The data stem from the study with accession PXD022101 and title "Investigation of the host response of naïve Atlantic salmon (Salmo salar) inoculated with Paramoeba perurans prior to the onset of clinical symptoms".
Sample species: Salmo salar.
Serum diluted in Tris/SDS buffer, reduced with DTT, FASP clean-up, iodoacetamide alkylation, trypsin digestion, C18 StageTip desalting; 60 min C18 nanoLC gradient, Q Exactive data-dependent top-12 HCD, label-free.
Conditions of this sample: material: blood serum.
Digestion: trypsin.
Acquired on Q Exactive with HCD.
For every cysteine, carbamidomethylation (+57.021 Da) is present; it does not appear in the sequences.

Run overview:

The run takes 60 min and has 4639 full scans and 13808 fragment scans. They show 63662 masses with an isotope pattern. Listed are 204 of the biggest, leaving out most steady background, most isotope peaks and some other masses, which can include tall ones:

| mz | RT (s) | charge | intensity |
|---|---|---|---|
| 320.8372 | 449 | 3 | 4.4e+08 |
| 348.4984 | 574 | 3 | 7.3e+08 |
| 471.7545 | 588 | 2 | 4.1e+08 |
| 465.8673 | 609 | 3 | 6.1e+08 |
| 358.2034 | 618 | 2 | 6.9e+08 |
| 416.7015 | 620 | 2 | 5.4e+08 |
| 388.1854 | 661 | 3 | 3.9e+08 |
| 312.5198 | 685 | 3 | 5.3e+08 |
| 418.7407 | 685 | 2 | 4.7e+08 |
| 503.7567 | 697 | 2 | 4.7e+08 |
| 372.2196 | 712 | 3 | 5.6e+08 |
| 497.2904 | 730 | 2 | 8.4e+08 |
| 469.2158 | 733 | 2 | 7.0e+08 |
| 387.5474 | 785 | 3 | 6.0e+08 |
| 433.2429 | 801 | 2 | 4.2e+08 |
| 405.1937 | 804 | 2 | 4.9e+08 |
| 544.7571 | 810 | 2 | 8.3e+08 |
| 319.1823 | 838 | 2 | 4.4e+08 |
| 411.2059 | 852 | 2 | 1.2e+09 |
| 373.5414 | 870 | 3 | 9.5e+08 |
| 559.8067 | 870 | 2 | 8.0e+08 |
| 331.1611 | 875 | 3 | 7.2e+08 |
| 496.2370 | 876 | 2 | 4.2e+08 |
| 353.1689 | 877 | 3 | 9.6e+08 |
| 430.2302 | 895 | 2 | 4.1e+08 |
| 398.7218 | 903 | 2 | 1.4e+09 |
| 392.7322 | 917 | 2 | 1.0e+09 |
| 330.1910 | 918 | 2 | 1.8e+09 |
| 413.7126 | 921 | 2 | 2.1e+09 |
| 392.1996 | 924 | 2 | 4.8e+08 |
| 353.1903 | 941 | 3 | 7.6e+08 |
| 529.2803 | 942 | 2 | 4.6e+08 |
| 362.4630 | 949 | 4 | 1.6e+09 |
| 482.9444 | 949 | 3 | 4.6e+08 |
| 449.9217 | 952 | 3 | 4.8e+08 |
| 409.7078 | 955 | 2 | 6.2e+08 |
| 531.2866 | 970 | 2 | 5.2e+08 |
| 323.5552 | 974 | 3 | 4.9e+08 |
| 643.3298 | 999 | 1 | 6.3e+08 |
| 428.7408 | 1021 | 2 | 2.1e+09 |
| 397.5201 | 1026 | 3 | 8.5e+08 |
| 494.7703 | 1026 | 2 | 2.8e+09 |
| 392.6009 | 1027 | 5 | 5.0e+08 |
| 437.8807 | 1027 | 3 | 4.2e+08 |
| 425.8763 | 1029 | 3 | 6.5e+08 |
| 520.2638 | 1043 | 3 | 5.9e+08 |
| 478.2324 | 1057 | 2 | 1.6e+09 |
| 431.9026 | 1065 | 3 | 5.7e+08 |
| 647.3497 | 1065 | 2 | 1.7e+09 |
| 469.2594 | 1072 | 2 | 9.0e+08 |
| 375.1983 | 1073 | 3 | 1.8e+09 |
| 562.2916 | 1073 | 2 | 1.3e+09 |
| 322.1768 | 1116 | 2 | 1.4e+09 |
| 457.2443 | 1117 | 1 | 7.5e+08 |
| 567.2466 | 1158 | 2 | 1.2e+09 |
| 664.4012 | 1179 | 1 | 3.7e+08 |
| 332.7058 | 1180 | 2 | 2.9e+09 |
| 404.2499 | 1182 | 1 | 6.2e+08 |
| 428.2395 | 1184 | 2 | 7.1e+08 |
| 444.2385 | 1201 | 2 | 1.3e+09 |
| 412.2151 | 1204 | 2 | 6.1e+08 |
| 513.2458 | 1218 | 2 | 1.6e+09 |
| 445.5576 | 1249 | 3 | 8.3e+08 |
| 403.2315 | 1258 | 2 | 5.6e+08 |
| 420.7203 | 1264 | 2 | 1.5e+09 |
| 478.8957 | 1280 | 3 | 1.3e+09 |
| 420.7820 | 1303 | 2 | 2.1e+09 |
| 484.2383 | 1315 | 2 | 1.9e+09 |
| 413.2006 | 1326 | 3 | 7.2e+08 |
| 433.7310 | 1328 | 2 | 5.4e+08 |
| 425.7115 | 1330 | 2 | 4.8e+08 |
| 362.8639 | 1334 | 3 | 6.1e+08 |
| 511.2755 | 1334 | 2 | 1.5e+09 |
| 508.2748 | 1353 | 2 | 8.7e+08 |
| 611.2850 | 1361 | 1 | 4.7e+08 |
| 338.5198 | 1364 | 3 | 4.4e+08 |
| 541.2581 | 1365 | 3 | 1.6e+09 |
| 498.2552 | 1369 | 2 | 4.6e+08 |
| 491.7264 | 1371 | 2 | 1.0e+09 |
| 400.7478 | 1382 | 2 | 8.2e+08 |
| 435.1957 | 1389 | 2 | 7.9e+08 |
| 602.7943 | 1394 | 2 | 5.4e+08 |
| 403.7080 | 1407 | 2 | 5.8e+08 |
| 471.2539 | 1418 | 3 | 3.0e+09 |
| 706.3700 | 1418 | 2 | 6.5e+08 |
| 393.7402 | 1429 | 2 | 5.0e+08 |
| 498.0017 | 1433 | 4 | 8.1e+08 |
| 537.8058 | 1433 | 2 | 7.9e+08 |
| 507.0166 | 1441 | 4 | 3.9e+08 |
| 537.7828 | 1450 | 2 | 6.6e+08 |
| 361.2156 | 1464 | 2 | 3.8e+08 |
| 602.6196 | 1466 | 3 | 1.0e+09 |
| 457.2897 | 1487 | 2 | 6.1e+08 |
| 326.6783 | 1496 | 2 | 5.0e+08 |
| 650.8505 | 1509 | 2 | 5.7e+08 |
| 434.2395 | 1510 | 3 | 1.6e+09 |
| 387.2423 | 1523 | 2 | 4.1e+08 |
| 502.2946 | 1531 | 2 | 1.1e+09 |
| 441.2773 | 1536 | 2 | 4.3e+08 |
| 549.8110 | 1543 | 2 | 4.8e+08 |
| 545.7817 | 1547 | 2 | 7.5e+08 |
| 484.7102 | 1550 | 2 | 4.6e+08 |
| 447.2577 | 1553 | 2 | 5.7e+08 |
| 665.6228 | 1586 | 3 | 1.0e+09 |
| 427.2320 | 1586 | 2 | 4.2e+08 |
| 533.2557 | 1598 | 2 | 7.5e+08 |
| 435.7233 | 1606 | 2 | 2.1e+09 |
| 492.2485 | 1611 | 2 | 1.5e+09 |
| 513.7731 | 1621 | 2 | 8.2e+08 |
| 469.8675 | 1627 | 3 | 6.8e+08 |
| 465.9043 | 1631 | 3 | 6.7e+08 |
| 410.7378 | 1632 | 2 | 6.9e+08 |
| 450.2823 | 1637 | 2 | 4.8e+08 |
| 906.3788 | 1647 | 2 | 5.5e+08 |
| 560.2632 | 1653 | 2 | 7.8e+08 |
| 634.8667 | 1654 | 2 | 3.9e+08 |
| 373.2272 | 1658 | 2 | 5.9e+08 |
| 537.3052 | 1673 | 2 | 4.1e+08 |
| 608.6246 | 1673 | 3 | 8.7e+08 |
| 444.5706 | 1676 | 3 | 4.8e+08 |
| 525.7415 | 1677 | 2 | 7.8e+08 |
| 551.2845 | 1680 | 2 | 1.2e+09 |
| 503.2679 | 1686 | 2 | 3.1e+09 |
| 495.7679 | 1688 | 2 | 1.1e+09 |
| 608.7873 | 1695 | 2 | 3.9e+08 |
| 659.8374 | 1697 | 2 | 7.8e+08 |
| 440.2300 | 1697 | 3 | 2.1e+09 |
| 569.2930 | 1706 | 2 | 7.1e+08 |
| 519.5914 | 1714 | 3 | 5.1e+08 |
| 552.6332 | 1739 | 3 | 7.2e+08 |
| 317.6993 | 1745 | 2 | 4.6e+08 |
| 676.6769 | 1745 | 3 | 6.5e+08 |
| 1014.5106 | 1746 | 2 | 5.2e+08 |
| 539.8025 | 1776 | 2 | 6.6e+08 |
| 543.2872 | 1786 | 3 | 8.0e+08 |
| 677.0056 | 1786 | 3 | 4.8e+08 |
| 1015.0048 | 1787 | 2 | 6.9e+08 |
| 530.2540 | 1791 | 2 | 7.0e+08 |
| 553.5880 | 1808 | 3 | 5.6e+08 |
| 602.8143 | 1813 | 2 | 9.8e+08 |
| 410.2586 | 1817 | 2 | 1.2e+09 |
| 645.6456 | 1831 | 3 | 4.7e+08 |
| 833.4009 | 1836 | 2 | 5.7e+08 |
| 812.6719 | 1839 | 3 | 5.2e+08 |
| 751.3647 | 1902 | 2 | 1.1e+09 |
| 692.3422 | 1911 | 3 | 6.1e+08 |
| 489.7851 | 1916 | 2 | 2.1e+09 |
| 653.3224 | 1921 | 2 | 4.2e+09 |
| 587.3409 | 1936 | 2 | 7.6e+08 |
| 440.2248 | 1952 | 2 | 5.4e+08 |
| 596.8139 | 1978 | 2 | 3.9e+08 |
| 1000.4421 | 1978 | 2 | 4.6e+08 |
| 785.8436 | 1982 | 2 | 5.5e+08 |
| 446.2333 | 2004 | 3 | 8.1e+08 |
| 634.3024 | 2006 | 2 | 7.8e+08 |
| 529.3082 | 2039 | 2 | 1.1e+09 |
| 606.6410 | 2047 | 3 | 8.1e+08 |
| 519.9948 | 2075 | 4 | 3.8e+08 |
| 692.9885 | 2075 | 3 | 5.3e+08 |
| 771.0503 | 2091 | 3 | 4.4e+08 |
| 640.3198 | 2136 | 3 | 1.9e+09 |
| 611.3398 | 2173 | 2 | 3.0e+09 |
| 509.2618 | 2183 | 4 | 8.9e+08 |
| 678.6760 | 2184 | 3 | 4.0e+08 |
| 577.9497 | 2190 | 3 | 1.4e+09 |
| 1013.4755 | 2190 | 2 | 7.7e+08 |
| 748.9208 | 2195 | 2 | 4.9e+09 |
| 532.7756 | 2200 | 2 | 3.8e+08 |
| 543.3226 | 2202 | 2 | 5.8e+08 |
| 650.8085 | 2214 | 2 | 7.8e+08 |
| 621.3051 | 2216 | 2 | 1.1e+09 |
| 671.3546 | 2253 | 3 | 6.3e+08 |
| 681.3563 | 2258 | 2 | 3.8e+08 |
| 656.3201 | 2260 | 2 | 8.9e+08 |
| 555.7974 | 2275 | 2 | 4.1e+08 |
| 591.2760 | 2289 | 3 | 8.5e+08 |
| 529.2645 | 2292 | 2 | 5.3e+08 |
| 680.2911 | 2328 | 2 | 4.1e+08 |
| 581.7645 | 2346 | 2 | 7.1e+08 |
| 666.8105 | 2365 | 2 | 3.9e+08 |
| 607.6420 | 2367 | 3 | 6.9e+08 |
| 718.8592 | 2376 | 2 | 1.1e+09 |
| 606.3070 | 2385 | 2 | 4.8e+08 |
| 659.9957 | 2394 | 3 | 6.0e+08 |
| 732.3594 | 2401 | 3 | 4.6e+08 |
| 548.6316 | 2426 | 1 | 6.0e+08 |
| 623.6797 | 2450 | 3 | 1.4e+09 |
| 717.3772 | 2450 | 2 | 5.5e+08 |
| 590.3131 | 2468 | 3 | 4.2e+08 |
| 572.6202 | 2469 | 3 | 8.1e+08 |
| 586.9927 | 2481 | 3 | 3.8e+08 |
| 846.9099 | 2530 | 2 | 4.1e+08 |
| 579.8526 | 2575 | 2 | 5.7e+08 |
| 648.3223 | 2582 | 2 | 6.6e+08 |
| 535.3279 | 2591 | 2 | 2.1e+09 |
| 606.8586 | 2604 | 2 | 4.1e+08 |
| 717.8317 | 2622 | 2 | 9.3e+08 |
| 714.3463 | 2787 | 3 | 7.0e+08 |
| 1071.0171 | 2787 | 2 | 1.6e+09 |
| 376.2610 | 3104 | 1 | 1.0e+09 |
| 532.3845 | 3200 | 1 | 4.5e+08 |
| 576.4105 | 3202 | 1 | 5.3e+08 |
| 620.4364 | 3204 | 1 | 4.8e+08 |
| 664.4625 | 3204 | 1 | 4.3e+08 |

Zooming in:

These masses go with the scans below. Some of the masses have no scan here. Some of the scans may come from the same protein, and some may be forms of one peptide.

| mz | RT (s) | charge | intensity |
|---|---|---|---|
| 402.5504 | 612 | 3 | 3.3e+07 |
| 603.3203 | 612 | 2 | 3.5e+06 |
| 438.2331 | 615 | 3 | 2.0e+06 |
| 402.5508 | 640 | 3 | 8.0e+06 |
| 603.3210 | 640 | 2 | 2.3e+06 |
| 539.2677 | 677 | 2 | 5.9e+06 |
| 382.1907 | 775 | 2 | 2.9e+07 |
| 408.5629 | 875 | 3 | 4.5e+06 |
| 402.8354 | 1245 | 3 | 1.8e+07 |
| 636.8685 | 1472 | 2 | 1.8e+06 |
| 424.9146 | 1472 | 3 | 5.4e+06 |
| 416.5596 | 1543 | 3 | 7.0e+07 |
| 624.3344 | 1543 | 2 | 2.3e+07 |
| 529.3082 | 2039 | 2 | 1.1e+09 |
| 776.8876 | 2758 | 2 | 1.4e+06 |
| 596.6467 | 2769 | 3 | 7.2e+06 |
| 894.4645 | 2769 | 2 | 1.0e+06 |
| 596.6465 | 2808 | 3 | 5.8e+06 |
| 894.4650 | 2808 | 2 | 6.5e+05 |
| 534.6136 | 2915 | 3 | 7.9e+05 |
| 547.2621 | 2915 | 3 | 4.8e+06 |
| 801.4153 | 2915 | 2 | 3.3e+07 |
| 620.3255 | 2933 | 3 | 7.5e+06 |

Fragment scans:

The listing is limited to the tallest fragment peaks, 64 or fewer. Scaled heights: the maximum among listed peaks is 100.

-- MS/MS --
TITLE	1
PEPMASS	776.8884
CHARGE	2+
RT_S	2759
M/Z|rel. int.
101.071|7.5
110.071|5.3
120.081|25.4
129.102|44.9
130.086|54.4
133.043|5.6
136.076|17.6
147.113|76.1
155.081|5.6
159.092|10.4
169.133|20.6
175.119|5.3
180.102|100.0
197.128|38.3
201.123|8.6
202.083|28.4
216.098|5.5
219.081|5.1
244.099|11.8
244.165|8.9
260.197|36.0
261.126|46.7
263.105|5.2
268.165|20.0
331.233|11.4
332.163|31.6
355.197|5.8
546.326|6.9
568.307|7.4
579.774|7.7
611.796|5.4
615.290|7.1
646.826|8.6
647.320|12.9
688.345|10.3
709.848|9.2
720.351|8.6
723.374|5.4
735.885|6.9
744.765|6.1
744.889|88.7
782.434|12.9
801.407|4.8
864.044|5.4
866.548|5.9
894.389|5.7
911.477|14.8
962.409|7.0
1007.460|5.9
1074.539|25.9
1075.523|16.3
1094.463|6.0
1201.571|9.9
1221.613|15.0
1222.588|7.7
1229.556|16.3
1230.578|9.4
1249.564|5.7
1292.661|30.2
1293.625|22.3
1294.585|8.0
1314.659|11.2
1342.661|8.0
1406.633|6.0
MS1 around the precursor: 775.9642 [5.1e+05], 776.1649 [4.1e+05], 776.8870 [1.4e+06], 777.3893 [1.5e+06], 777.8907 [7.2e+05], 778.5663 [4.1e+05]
Marked peaks: y1+ at 147.113, y2+ at 260.197, y3+ at 331.233, y5+ at 546.326, y8+ at 911.477, y9+ at 1074.539, y10+ at 1221.613, y11+ at 1292.661, y11++ at 646.826, y12++ at 720.351, b2+ at 261.126, b3+ at 332.163, b8+ at 1007.460, y1-H2O+ at 129.102, y1-NH3+ at 130.086, y12-CH4SO++ at 688.345, b2-CH4SO+ at 197.128, b3-CH4SO+ at 268.165, b12-CH4SO+ at 1342.661, parent-CH4SO++ at 744.889, immonium Q at 101.071, immonium F at 120.081, immonium Y at 136.076
Suggested sequence: LM[+15.9949]AFYETISQAIK with a sodium ion in place of a proton (+21.982 Da); the site is not settled
Match confidence: strong, 90%

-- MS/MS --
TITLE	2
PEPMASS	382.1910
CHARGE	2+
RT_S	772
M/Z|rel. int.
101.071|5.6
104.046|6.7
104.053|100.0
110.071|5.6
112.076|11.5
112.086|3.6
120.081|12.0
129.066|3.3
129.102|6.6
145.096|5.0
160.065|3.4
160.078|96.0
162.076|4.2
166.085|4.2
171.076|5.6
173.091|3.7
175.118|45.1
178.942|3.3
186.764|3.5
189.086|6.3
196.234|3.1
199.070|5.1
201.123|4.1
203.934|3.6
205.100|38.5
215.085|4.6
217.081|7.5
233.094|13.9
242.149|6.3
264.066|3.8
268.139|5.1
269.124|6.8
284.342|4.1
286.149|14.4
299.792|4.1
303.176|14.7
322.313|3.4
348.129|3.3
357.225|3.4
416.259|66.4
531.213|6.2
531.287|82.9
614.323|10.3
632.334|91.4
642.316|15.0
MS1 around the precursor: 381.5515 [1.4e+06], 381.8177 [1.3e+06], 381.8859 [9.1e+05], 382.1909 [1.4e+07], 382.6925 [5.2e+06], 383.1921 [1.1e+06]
Marked peaks: y1+ at 175.118, y5+ at 531.287, y6+ at 632.334, b2+ at 233.094, y2-H2O+ at 286.149, y6-H2O+ at 614.323, b2-H2O+ at 215.085, a2+ at 205.100, immonium M at 104.053, immonium R-NH3 at 112.086
Suggested sequence: MTGIGER
Match confidence: very weak, 30%

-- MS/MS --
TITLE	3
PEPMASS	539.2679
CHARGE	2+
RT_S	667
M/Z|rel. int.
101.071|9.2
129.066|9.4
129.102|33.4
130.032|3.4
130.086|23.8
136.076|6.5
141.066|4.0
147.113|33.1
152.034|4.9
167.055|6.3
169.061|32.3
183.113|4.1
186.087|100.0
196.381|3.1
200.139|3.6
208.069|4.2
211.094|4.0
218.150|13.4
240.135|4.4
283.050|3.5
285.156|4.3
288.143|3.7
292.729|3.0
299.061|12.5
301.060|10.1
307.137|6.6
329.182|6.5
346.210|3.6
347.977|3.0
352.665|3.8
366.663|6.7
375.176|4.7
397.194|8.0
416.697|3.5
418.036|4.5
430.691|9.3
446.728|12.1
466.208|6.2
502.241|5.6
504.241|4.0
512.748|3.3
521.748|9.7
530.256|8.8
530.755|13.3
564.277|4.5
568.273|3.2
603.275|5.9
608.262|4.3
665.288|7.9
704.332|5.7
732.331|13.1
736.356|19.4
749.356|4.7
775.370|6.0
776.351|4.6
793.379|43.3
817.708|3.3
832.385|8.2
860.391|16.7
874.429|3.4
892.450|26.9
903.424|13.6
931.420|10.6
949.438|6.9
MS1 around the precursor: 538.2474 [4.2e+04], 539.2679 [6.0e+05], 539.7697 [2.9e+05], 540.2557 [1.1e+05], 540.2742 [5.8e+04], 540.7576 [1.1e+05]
Marked peaks: y1+ at 147.113, y2+ at 218.150, y3+ at 346.210, y5+ at 568.273, y7+ at 736.356, y8+ at 793.379, y8++ at 397.194, y9+ at 892.450, y9++ at 446.728, b2+ at 186.087, b3+ at 285.156, b8+ at 732.331, b9+ at 860.391, b10+ at 931.420, y1-H2O+ at 129.102, y1-NH3+ at 130.086, y2-H2O+ at 200.139, y3-NH3+ at 329.182, y8-H2O+ at 775.370, y8-NH3+ at 776.351, y9-H2O+ at 874.429, y10-NH3++ at 502.241, b2-NH3+ at 169.061, b7-NH3+ at 564.277, a8+ at 704.332, a10+ at 903.424, parent-H2O++ at 530.256, parent-NH3++ at 530.755, PAA internal at 240.135, immonium Q at 101.071
Suggested sequence: GQVGPAAEQAK plus a sodium ion in place of a proton (+21.982 Da), site not determined
Match confidence: strong, 90%

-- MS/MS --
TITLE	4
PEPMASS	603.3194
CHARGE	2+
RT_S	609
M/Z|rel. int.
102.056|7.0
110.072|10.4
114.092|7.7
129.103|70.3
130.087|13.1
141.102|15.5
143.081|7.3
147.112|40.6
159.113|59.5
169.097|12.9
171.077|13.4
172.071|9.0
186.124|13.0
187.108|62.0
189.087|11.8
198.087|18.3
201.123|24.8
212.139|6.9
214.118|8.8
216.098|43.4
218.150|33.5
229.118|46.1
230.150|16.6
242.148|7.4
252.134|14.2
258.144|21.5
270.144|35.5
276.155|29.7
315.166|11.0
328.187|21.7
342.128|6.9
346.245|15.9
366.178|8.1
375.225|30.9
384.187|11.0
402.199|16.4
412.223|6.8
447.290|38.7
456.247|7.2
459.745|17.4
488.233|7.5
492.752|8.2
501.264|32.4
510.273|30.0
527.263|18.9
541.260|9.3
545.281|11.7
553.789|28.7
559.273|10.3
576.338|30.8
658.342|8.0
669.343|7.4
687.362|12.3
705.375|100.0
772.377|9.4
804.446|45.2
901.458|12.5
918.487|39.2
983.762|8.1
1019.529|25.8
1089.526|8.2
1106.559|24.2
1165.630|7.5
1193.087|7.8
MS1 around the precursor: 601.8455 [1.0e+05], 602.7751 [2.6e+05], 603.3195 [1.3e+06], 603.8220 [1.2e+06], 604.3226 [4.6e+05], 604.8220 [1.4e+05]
Marked peaks: y1+ at 147.112, y2+ at 218.150, y3+ at 346.245, y4+ at 447.290, y5+ at 576.338, y6+ at 705.375, y7+ at 804.446, y8+ at 918.487, y8++ at 459.745, y9+ at 1019.529, y9++ at 510.273, y10+ at 1106.559, y10++ at 553.789, b2+ at 187.108, b4+ at 402.199, b5+ at 501.264, y1-H2O+ at 129.103, y1-NH3+ at 130.087, y2-NH3+ at 201.123, y6-H2O+ at 687.362, y8-NH3+ at 901.458, y10-NH3+ at 1089.526, y10-NH3++ at 545.281, b2-H2O+ at 169.097, b3-H2O+ at 270.144, b4-H2O+ at 384.187, a2+ at 159.113, ST-H2O internal at 171.077, NV-CO internal at 186.124, ST internal at 189.087, TN-H2O internal at 198.087, TK-H2O internal at 212.139, NV internal at 214.118, TN internal at 216.098, VE internal at 229.118, TK internal at 230.150, TNV internal at 315.166, EETK internal at 488.233, immonium E at 102.056
Suggested sequence: VSTNVEETKAK
Match confidence: very strong, 99%

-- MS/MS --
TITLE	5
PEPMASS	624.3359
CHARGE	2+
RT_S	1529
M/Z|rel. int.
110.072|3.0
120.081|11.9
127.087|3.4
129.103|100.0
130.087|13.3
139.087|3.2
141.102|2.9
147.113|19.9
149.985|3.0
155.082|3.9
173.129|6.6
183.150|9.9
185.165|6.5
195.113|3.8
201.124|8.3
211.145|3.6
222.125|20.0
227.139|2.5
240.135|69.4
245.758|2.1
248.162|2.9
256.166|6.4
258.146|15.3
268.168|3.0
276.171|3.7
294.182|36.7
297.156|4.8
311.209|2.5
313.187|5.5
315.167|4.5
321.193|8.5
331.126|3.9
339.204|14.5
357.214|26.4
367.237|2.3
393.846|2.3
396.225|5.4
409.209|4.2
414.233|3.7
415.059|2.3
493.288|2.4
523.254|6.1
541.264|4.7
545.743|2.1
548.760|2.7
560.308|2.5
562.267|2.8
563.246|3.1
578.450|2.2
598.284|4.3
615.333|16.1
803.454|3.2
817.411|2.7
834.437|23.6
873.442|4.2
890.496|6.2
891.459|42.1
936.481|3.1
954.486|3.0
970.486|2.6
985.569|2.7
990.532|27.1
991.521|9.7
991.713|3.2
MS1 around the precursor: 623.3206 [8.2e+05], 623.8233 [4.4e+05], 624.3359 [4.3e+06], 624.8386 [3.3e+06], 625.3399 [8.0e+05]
Marked peaks: y1+ at 147.113, y2+ at 294.182, y3+ at 409.209, y4+ at 523.254, y7+ at 834.437, y8+ at 891.459, y9+ at 990.532, b2+ at 258.146, b3+ at 357.214, b4+ at 414.233, b9+ at 954.486, y1-H2O+ at 129.103, y1-NH3+ at 130.087, y2-H2O+ at 276.171, y7-NH3+ at 817.411, y8-H2O+ at 873.442, b2-H2O+ at 240.135, b3-H2O+ at 339.204, b4-H2O+ at 396.225, b9-H2O+ at 936.481, parent-H2O++ at 615.333, GP-CO internal at 127.087, GP internal at 155.082, PL-CO internal at 183.150, PL internal at 211.145, GPL internal at 268.168, TND internal at 331.126, VGPL internal at 367.237, PLTND internal at 541.264, immonium F at 120.081
Suggested sequence: EKVGPLTNDFK
Match confidence: very strong, 99%

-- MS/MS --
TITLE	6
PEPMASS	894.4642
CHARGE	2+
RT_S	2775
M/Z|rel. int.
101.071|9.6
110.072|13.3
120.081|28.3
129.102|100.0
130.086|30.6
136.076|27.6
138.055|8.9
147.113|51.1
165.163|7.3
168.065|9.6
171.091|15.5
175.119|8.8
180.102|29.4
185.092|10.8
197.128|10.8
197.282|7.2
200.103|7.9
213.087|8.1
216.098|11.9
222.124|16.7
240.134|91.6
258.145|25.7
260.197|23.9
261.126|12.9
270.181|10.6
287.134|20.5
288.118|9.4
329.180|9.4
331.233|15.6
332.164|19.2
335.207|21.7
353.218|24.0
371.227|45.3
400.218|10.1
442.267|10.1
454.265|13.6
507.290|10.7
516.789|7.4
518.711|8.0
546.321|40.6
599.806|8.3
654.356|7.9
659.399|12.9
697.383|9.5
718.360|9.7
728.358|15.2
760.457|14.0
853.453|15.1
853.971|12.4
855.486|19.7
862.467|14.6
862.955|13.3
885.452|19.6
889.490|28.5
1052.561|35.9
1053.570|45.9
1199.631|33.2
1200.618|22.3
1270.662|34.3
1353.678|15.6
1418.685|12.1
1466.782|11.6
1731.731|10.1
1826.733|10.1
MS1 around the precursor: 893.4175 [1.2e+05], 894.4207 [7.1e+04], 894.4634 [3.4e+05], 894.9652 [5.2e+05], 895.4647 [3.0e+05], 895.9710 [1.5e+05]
Relative to scan 1, this peptide measures about 235.15 Da heavier. The peaks in common include that scan's y1+, y2+, y3+ and y5+.
Marked peaks: y1+ at 147.113, y2+ at 260.197, y3+ at 331.233, y5+ at 546.321, y6+ at 659.399, y7+ at 760.457, y8+ at 889.490, y9+ at 1052.561, y10+ at 1199.631, y11+ at 1270.662, b2+ at 258.145, b3+ at 371.227, y1-H2O+ at 129.102, y1-NH3+ at 130.086, y4-NH3+ at 442.267, y13-CH4SO+ at 1466.782, b2-H2O+ at 240.134, b3-H2O+ at 353.218, b4-CH4SO+ at 454.265, b6-H2O+ at 718.360, parent-CH4SO++ at 862.467, parent-H2O++ at 885.452, QA internal at 200.103, SQ internal at 216.098, LM[+15.9949] internal at 261.126, SQA internal at 287.134, ISQ internal at 329.180, LM[+15.9949]A internal at 332.164, ISQA internal at 400.218, immonium Q at 101.071, immonium F at 120.081, immonium Y at 136.076, y9+ 13C at 1053.570
Suggested sequence: EKLM[+15.9949]AFYETISQAIK
Match confidence: very strong, 99%

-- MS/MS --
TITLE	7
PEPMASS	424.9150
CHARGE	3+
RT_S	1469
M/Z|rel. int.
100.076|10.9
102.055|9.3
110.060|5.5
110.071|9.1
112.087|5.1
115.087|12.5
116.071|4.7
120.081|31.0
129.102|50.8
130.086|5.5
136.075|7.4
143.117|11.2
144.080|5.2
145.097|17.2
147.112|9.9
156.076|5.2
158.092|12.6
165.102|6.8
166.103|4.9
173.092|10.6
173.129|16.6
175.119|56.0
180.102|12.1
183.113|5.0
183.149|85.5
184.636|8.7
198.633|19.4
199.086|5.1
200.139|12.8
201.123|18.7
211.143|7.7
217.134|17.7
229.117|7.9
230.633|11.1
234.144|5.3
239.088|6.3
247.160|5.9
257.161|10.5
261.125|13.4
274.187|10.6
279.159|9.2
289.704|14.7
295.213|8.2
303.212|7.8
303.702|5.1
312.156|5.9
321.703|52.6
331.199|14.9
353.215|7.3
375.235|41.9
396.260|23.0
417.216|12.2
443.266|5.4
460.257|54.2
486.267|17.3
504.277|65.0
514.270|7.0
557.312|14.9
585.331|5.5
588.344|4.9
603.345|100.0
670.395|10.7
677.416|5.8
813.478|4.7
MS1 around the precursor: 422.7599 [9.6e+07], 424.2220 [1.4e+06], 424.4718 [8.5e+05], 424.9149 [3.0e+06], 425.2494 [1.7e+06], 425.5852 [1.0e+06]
Marked peaks: y1+ at 175.119, y2+ at 274.187, y3+ at 375.235, y4+ at 504.277, y5+ at 603.345, y7+ at 813.478, b2+ at 200.139, b4+ at 460.257, b4++ at 230.633, b5+ at 557.312, b5++ at 279.159, b6+ at 670.395, y1-NH3+ at 158.092, y2-NH3+ at 257.161, y4-H2O+ at 486.267, y5-H2O+ at 585.331, b2-NH3+ at 183.113, b3-H2O+ at 295.213, b4-CH4SO+ at 396.260, TV-CO internal at 173.129, PI-CO internal at 183.149, TV internal at 201.123, PI internal at 211.143, VE internal at 229.117, LM[+15.9949] internal at 261.125, immonium E at 102.055, immonium R-NH3 at 112.087
Suggested sequence: AKLM[+15.9949]PIVETVR
Match confidence: very strong, 99%

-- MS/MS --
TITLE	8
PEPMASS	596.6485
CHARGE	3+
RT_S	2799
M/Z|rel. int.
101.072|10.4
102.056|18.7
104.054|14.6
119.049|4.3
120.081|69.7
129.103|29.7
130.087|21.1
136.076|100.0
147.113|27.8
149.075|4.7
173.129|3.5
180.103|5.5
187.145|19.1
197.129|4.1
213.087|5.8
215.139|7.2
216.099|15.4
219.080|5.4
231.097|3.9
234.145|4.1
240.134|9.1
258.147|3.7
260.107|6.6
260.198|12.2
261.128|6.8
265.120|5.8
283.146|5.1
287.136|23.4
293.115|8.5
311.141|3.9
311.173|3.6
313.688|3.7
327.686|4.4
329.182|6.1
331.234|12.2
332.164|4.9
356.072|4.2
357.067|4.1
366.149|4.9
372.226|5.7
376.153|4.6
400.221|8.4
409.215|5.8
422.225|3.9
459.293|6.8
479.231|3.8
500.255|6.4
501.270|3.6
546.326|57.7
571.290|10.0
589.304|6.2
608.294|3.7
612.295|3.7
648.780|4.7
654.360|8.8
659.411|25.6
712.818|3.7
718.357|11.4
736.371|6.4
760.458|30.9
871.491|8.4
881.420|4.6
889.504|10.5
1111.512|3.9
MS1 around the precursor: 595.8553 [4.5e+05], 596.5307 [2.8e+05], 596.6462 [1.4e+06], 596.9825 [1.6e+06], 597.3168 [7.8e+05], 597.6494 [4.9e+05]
Same neutral mass as scan 6, in a different charge state and at about the same time. The peaks in common include scan 6's b2+, y1+, y2+, y3+, y5+, y6+, y7+ and y8+.
Marked peaks: y1+ at 147.113, y2+ at 260.198, y3+ at 331.234, y4+ at 459.293, y5+ at 546.326, y6+ at 659.411, y7+ at 760.458, y8+ at 889.504, b2+ at 258.147, b5+ at 589.304, b6+ at 736.371, y1-H2O+ at 129.103, y1-NH3+ at 130.087, y8-H2O+ at 871.491, b2-H2O+ at 240.134, b4-H2O+ at 500.255, b5-H2O+ at 571.290, b6-H2O+ at 718.357, b7-H2O+ at 881.420, b9-H2O+ at 1111.512, a1+ at 102.056, TI-CO internal at 187.145, TI-H2O internal at 197.129, ET-H2O internal at 213.087, TI internal at 215.139, SQ internal at 216.099, M[+15.9949]A internal at 219.080, ET internal at 231.097, LM[+15.9949] internal at 261.128, YE-CO internal at 265.120, FY-CO internal at 283.146, SQA internal at 287.136, YE internal at 293.115, FY internal at 311.141, ISQ-H2O internal at 311.173, ISQ internal at 329.182, LM[+15.9949]A internal at 332.164, M[+15.9949]AF internal at 366.149, ISQA internal at 400.221, LM[+15.9949]AF internal at 479.231, immonium Q at 101.072, immonium M at 104.054, immonium F at 120.081, immonium Y at 136.076
Suggested sequence: EKLM[+15.9949]AFYETISQAIK
Match confidence: very strong, 99%

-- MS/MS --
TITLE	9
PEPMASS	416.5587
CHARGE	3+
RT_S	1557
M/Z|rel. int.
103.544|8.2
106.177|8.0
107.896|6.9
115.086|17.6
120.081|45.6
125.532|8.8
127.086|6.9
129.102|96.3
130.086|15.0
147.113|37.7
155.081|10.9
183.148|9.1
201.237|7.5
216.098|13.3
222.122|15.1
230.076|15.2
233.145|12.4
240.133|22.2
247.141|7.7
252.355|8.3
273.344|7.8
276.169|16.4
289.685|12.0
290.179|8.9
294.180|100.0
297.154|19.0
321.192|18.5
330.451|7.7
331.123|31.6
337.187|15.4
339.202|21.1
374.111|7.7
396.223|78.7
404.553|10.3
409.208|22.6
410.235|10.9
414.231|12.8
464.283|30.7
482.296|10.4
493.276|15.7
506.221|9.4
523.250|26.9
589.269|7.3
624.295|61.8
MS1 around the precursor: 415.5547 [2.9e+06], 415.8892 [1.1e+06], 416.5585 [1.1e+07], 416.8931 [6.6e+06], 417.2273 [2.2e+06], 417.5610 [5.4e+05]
Same neutral mass as scan 5, at another charge and at about the same time. Recurring here: that scan's b4+, y1+, y2+, y3+ and y4+.
Marked peaks: y1+ at 147.113, y2+ at 294.180, y3+ at 409.208, y4+ at 523.250, y5+ at 624.295, b4+ at 414.231, y1-H2O+ at 129.102, y1-NH3+ at 130.086, y2-H2O+ at 276.169, y4-NH3+ at 506.221, b2-H2O+ at 240.133, b3-H2O+ at 339.202, b4-H2O+ at 396.223, b5-H2O+ at 493.276, b5-H2O++ at 247.141, GP-CO internal at 127.086, GP internal at 155.081, TN internal at 216.098, ND internal at 230.076, TND internal at 331.123, immonium F at 120.081
Suggested sequence: EKVGPLTNDFK
Match confidence: very strong, 99%

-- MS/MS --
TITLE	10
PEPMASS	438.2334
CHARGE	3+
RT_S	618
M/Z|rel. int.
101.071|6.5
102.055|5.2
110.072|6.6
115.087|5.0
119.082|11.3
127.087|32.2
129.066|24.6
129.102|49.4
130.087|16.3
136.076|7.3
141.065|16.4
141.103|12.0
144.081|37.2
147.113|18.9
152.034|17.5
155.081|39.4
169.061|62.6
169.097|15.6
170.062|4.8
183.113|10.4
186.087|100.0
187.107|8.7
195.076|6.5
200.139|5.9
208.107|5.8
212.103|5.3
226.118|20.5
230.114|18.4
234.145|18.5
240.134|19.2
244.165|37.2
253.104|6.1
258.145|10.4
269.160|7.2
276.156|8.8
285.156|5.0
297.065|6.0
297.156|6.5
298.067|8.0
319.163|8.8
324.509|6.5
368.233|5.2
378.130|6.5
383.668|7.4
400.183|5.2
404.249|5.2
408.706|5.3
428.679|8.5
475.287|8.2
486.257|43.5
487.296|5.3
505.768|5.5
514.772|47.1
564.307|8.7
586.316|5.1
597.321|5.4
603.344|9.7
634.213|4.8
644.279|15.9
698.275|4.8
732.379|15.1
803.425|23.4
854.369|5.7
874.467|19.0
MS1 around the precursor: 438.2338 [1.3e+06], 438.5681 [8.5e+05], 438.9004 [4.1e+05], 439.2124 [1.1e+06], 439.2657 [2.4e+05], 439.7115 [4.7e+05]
Relative to scan 3, this peptide measures about 235.16 Da heavier. The peaks in common include that scan's b2+, b3+ and y1+. Moved by the same mass, divided by the ion's charge: that scan's y5+ to 803.425 (y7+ here), y8++ to 514.772 (y10++ here), y9++ to 564.307 (y11++ here).
Marked peaks: y1+ at 147.113, y2+ at 276.156, y3+ at 404.249, y4+ at 475.287, y5+ at 603.344, y7+ at 803.425, y8+ at 874.467, y9++ at 486.257, y10++ at 514.772, y11++ at 564.307, b2+ at 186.087, b3+ at 285.156, y1-H2O+ at 129.102, y1-NH3+ at 130.087, y2-H2O+ at 258.145, y5-NH3+ at 586.316, y10-H2O++ at 505.768, b2-NH3+ at 169.061, GP-CO internal at 127.087, PA-CO internal at 141.103, GP internal at 155.081, PA internal at 169.097, AK internal at 200.139, GPA internal at 226.118, PAA internal at 240.134, GPAA internal at 297.156, AAEQ internal at 400.183, immonium Q at 101.071, immonium E at 102.055, b2-NH3+ 13C at 170.062
Suggested sequence: GQVGPAAEQAKEK
Match confidence: very strong, 99%

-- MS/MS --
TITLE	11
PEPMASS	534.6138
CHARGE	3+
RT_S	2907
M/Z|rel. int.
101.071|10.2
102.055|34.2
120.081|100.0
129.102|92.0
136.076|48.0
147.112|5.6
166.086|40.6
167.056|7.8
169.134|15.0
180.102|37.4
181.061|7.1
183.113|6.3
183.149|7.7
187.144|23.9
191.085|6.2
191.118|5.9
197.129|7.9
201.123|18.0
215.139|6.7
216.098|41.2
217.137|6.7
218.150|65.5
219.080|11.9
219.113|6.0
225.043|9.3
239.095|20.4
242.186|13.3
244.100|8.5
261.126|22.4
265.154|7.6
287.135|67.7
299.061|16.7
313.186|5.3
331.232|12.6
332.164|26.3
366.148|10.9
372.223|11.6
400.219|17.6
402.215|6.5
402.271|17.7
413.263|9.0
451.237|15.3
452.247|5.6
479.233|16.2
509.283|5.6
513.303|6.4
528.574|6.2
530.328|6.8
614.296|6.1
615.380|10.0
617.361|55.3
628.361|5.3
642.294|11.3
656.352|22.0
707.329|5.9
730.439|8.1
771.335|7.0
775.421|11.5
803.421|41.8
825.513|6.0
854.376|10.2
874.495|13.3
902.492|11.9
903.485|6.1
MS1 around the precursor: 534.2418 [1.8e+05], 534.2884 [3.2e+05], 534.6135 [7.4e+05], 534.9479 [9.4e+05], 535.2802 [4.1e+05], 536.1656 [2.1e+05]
Marked peaks: y2+ at 218.150, y3+ at 331.232, y4+ at 402.271, y5+ at 530.328, y6+ at 617.361, y7+ at 730.439, b2+ at 261.126, b3+ at 332.164, b4+ at 479.233, b5+ at 642.294, b6+ at 771.335, y2-NH3+ at 201.123, y5-NH3+ at 513.303, b2-CH4SO+ at 197.129, b7-H2O+ at 854.376, a4+ at 451.237, a5+ at 614.296, SQA internal at 287.135, QAI internal at 313.186, M[+15.9949]AF internal at 366.148, ISQA internal at 400.219, immonium Q at 101.071, immonium E at 102.055, immonium F at 120.081, immonium Y at 136.076
Suggested sequence: LM[+15.9949]AFYETISQAIKA
Match confidence: very strong, 99%

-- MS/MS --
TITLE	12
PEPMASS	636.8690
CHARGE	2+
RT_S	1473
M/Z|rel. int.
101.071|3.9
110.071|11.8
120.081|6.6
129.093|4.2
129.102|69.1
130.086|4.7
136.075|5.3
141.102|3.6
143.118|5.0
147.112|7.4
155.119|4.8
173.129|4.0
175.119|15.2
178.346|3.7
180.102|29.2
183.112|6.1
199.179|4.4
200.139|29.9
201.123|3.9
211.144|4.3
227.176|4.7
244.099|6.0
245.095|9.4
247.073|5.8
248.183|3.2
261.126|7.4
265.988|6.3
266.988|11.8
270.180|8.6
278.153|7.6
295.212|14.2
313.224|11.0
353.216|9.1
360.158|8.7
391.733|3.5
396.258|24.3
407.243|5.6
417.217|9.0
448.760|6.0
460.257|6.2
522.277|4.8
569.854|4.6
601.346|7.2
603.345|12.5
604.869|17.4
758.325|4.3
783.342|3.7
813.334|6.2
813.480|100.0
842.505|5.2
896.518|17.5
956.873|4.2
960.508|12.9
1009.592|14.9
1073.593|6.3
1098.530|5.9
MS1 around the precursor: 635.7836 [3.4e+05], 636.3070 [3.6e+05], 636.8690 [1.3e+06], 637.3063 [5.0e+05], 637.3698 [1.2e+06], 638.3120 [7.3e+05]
The same neutral mass as scan 7, in a different charge state and at about the same time. Shared peaks include scan 7's b2+, b4+, y1+, y5+ and y7+.
Marked peaks: y1+ at 175.119, y5+ at 603.345, y7+ at 813.480, y7++ at 407.243, y8+ at 960.508, y9+ at 1073.593, y10++ at 601.346, b2+ at 200.139, b3+ at 313.224, b4+ at 460.257, y8-CH4SO+ at 896.518, b2-NH3+ at 183.112, b3-H2O+ at 295.212, b4-CH4SO+ at 396.258, parent-CH4SO++ at 604.869
Suggested sequence: AKLM[+15.9949]PIVETVR
Match confidence: very strong, 99%

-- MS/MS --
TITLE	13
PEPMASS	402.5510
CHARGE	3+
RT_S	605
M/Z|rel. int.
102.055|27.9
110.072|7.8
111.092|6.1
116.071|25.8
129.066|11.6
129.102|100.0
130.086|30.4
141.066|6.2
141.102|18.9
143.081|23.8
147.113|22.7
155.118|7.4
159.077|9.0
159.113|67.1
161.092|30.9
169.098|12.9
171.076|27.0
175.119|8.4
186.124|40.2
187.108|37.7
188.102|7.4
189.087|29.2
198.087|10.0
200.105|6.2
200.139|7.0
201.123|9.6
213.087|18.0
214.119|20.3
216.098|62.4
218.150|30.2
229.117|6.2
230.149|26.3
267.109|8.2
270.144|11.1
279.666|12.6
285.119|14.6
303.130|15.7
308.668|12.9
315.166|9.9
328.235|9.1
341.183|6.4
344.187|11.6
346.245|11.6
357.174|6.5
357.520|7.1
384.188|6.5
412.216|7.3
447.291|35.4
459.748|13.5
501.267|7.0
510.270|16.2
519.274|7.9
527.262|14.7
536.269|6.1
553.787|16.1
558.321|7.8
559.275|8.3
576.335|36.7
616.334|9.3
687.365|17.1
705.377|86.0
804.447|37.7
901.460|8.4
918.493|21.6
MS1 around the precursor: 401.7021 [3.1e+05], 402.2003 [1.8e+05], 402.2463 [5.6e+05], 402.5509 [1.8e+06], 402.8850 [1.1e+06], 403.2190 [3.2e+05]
The same neutral mass as scan 4, at another charge and at about the same time. Recurring here: that scan's y4+, y5+, y6+, y7+, y8+, y8++, y9++ and y10++.
Marked peaks: y1+ at 147.113, y2+ at 218.150, y3+ at 346.245, y4+ at 447.291, y5+ at 576.335, y6+ at 705.377, y7+ at 804.447, y8+ at 918.493, y8++ at 459.748, y9++ at 510.270, y10++ at 553.787, b2+ at 187.108, b5+ at 501.267, y1-H2O+ at 129.102, y1-NH3+ at 130.086, y2-H2O+ at 200.139, y2-NH3+ at 201.123, y3-H2O+ at 328.235, y5-H2O+ at 558.321, y5-H2O++ at 279.666, y6-H2O+ at 687.365, y6-H2O++ at 344.187, y8-NH3+ at 901.460, b2-H2O+ at 169.098, b3-H2O+ at 270.144, b4-H2O+ at 384.188, a2+ at 159.113, ST-CO internal at 161.092, ST-H2O internal at 171.076, NV-CO internal at 186.124, TN-CO internal at 188.102, ST internal at 189.087, TN-H2O internal at 198.087, NV internal at 214.119, TN internal at 216.098, VE internal at 229.117, TK internal at 230.149, STN-H2O internal at 285.119, STN internal at 303.130, TNV internal at 315.166, immonium E at 102.055
Suggested sequence: VSTNVEETKAK
Match confidence: very strong, 99%

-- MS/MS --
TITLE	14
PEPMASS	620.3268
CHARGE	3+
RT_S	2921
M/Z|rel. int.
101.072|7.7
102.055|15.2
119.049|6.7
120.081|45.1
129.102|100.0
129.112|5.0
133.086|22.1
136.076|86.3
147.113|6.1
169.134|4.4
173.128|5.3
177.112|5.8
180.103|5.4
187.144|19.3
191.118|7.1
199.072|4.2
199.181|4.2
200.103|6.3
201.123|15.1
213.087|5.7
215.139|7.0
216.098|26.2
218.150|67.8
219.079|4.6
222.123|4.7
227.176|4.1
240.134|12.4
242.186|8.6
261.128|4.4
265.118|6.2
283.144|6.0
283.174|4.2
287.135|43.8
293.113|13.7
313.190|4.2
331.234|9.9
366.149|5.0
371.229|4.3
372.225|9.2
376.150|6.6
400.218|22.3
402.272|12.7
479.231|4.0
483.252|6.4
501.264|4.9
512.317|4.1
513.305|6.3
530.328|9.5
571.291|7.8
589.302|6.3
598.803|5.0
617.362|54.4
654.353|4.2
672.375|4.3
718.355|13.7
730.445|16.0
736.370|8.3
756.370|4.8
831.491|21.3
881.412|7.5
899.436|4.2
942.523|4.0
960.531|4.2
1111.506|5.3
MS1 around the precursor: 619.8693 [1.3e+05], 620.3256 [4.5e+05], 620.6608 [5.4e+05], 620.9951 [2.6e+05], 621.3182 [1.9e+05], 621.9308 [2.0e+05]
Relative to scan 8, the neutral mass is about 71.03 Da heavier. Shared peaks include that scan's b5+ and b6+. Shifted by that mass: that scan's y1+ to 218.150 (y2+ here), y2+ to 331.234 (y3+ here), y3+ to 402.272 (y4+ here), y4+ to 530.328 (y5+ here), y5+ to 617.362 (y6+ here).
Marked peaks: y2+ at 218.150, y3+ at 331.234, y4+ at 402.272, y5+ at 530.328, y6+ at 617.362, y7+ at 730.445, y8+ at 831.491, y9+ at 960.531, b3+ at 371.229, b5+ at 589.302, b6+ at 736.370, b7+ at 899.436, y2-NH3+ at 201.123, y5-NH3+ at 513.305, y9-H2O+ at 942.523, b2-H2O+ at 240.134, b3-H2O++ at 177.112, b5-H2O+ at 571.291, b6-CH4SO+ at 672.375, b6-H2O+ at 718.355, b9-H2O+ at 1111.506, a1+ at 102.055, TI-CO internal at 187.144, QA internal at 200.103, TI internal at 215.139, SQ internal at 216.098, M[+15.9949]A internal at 219.079, KL internal at 242.186, LM[+15.9949] internal at 261.128, YE-CO internal at 265.118, SQA internal at 287.135, YE internal at 293.113, QAI internal at 313.190, M[+15.9949]AF internal at 366.149, ISQA internal at 400.218, LM[+15.9949]AF internal at 479.231, immonium Q at 101.072, immonium F at 120.081, immonium Y at 136.076
Suggested sequence: EKLM[+15.9949]AFYETISQAIKA
Match confidence: very strong, 99%

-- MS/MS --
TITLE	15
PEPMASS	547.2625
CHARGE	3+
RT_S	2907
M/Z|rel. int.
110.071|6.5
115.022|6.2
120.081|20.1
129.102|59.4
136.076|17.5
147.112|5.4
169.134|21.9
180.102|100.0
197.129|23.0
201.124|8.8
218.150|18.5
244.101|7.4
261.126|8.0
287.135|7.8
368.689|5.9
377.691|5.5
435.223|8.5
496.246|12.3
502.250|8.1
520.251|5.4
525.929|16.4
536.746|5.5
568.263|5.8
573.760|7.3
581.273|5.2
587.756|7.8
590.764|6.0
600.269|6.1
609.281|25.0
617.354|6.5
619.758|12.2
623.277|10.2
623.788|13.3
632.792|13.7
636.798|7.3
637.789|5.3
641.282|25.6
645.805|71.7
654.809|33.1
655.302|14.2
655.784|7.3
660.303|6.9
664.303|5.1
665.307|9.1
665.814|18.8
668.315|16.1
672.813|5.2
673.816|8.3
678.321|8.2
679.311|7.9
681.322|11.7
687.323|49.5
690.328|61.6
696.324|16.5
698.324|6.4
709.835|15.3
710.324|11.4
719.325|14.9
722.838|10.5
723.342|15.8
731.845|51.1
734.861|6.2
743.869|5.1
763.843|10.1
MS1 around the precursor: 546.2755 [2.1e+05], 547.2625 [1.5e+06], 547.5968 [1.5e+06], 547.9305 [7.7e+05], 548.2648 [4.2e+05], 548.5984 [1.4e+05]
Marked peaks: y2+ at 218.150, y6+ at 617.354, y10++ at 581.273, y11++ at 654.809, y12++ at 690.328, y13++ at 763.843, b2+ at 261.126, y2-NH3+ at 201.124, y11-H2O++ at 645.805, y12-H2O++ at 681.322, y13-CH4SO++ at 731.845, b2-CH4SO+ at 197.129, parent-CH4SO+++ at 525.929, SQA internal at 287.135, immonium F at 120.081, immonium Y at 136.076
Suggested sequence: LM[+15.9949]AFYETISQAIKA plus a calcium ion in place of two protons (+37.947 Da), site not determined
Match confidence: very weak, 35%

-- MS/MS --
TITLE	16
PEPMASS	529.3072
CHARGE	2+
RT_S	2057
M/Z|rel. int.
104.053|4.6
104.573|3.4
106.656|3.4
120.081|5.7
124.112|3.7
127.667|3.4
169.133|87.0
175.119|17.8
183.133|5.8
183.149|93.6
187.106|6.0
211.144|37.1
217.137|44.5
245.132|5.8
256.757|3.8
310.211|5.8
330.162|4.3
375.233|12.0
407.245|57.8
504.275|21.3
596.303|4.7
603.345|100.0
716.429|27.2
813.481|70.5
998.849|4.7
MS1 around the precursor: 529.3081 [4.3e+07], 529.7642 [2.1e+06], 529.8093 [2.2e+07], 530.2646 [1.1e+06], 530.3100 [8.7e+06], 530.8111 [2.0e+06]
Relative to scan 7, this peptide measures about 215.12 Da lighter. Shared peaks include that scan's y1+, y3+, y4+, y5+ and y7+. Moved by the same mass: scan 7's b4+ to 245.132 (b2+ here).
Marked peaks: y1+ at 175.119, y3+ at 375.233, y4+ at 504.275, y5+ at 603.345, y6+ at 716.429, y7+ at 813.481, y7++ at 407.245, b2+ at 245.132, a2+ at 217.137, PI-CO internal at 183.149, PI internal at 211.144, PIV internal at 310.211, immonium M at 104.053
Suggested sequence: LMPIVETVR
Match confidence: very strong, 99%

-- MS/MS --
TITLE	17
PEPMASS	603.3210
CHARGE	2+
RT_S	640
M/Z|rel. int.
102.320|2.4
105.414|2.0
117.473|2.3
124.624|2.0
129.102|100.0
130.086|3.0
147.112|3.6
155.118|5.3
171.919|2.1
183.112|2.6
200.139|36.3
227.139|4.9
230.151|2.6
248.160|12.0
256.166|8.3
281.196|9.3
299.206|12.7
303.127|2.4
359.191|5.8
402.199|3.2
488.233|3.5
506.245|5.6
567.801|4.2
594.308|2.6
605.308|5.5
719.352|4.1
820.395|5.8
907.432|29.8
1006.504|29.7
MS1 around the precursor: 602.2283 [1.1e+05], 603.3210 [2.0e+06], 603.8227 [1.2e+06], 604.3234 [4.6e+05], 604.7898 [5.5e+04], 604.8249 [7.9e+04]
Marked peaks: y1+ at 147.112, y2+ at 248.160, y4+ at 506.245, y5+ at 605.308, y6+ at 719.352, y7+ at 820.395, y8+ at 907.432, y9+ at 1006.504, y10++ at 567.801, b2+ at 200.139, b3+ at 299.206, y1-H2O+ at 129.102, y1-NH3+ at 130.086, y2-H2O+ at 230.151, y3-H2O+ at 359.191, y4-H2O+ at 488.233, b2-NH3+ at 183.112, b3-H2O+ at 281.196, parent-H2O++ at 594.308, STN internal at 303.127, VSTN internal at 402.199
Suggested sequence: AKVSTNVEETK
Match confidence: very strong, 99%

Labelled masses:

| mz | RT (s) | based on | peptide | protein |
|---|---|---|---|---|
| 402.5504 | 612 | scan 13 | VSTNVEETKAK | APOA1 |
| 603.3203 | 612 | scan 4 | VSTNVEETKAK | APOA1 |
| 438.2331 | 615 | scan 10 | GQVGPAAEQAKEK | APOA1 |
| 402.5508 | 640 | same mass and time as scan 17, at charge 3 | AKVSTNVEETK | APOA1 |
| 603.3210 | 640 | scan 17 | AKVSTNVEETK | APOA1 |
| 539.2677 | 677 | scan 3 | GQVGPAAEQAK with a sodium ion in place of a proton (+21.982 Da) (unlocalised) | APOA1 |
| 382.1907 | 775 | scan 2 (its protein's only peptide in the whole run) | MTGIGER (only a guess) | Uncharacterized protein isoform X1 (A0A1S3PR59), if the peptide is right (rests on one peptide) |
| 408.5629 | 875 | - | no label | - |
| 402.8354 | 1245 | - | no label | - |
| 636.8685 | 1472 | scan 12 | AKLM[+15.9949]PIVETVR | APOA1 |
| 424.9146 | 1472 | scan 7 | AKLM[+15.9949]PIVETVR | APOA1 |
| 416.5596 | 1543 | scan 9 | EKVGPLTNDFK | APOA1 |
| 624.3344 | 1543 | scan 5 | EKVGPLTNDFK | APOA1 |
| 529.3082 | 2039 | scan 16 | LMPIVETVR | APOA1 |
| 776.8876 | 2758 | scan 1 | LM[+15.9949]AFYETISQAIK plus a sodium ion in place of a proton (+21.982 Da), site not determined | APOA1 |
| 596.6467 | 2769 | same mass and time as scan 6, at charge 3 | EKLM[+15.9949]AFYETISQAIK | APOA1 |
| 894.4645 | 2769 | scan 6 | EKLM[+15.9949]AFYETISQAIK | APOA1 |
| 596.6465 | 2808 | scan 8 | EKLM[+15.9949]AFYETISQAIK | APOA1 |
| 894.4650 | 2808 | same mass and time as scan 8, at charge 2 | EKLM[+15.9949]AFYETISQAIK | APOA1 |
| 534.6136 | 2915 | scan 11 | LM[+15.9949]AFYETISQAIKA | APOA1 |
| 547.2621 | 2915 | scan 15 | LM[+15.9949]AFYETISQAIKA, carrying a calcium ion in place of two protons (+37.947 Da) at an undetermined site (only a guess) | APOA1, if the peptide is right |
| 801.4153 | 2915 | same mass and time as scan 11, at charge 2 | LM[+15.9949]AFYETISQAIKA | APOA1 |
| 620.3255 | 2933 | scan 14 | EKLM[+15.9949]AFYETISQAIKA | APOA1 |

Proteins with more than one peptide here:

- Scans 1, 3, 4, 5, 6, 7, 8, 9, 10, 11, 12, 13, 14, 16 and 17: 11 peptides of Apolipoprotein A-I (APOA1, B5XBH3). These scans cover residues 170-191 and 225-262 of its 262 residues. Scan 15 may belong here too.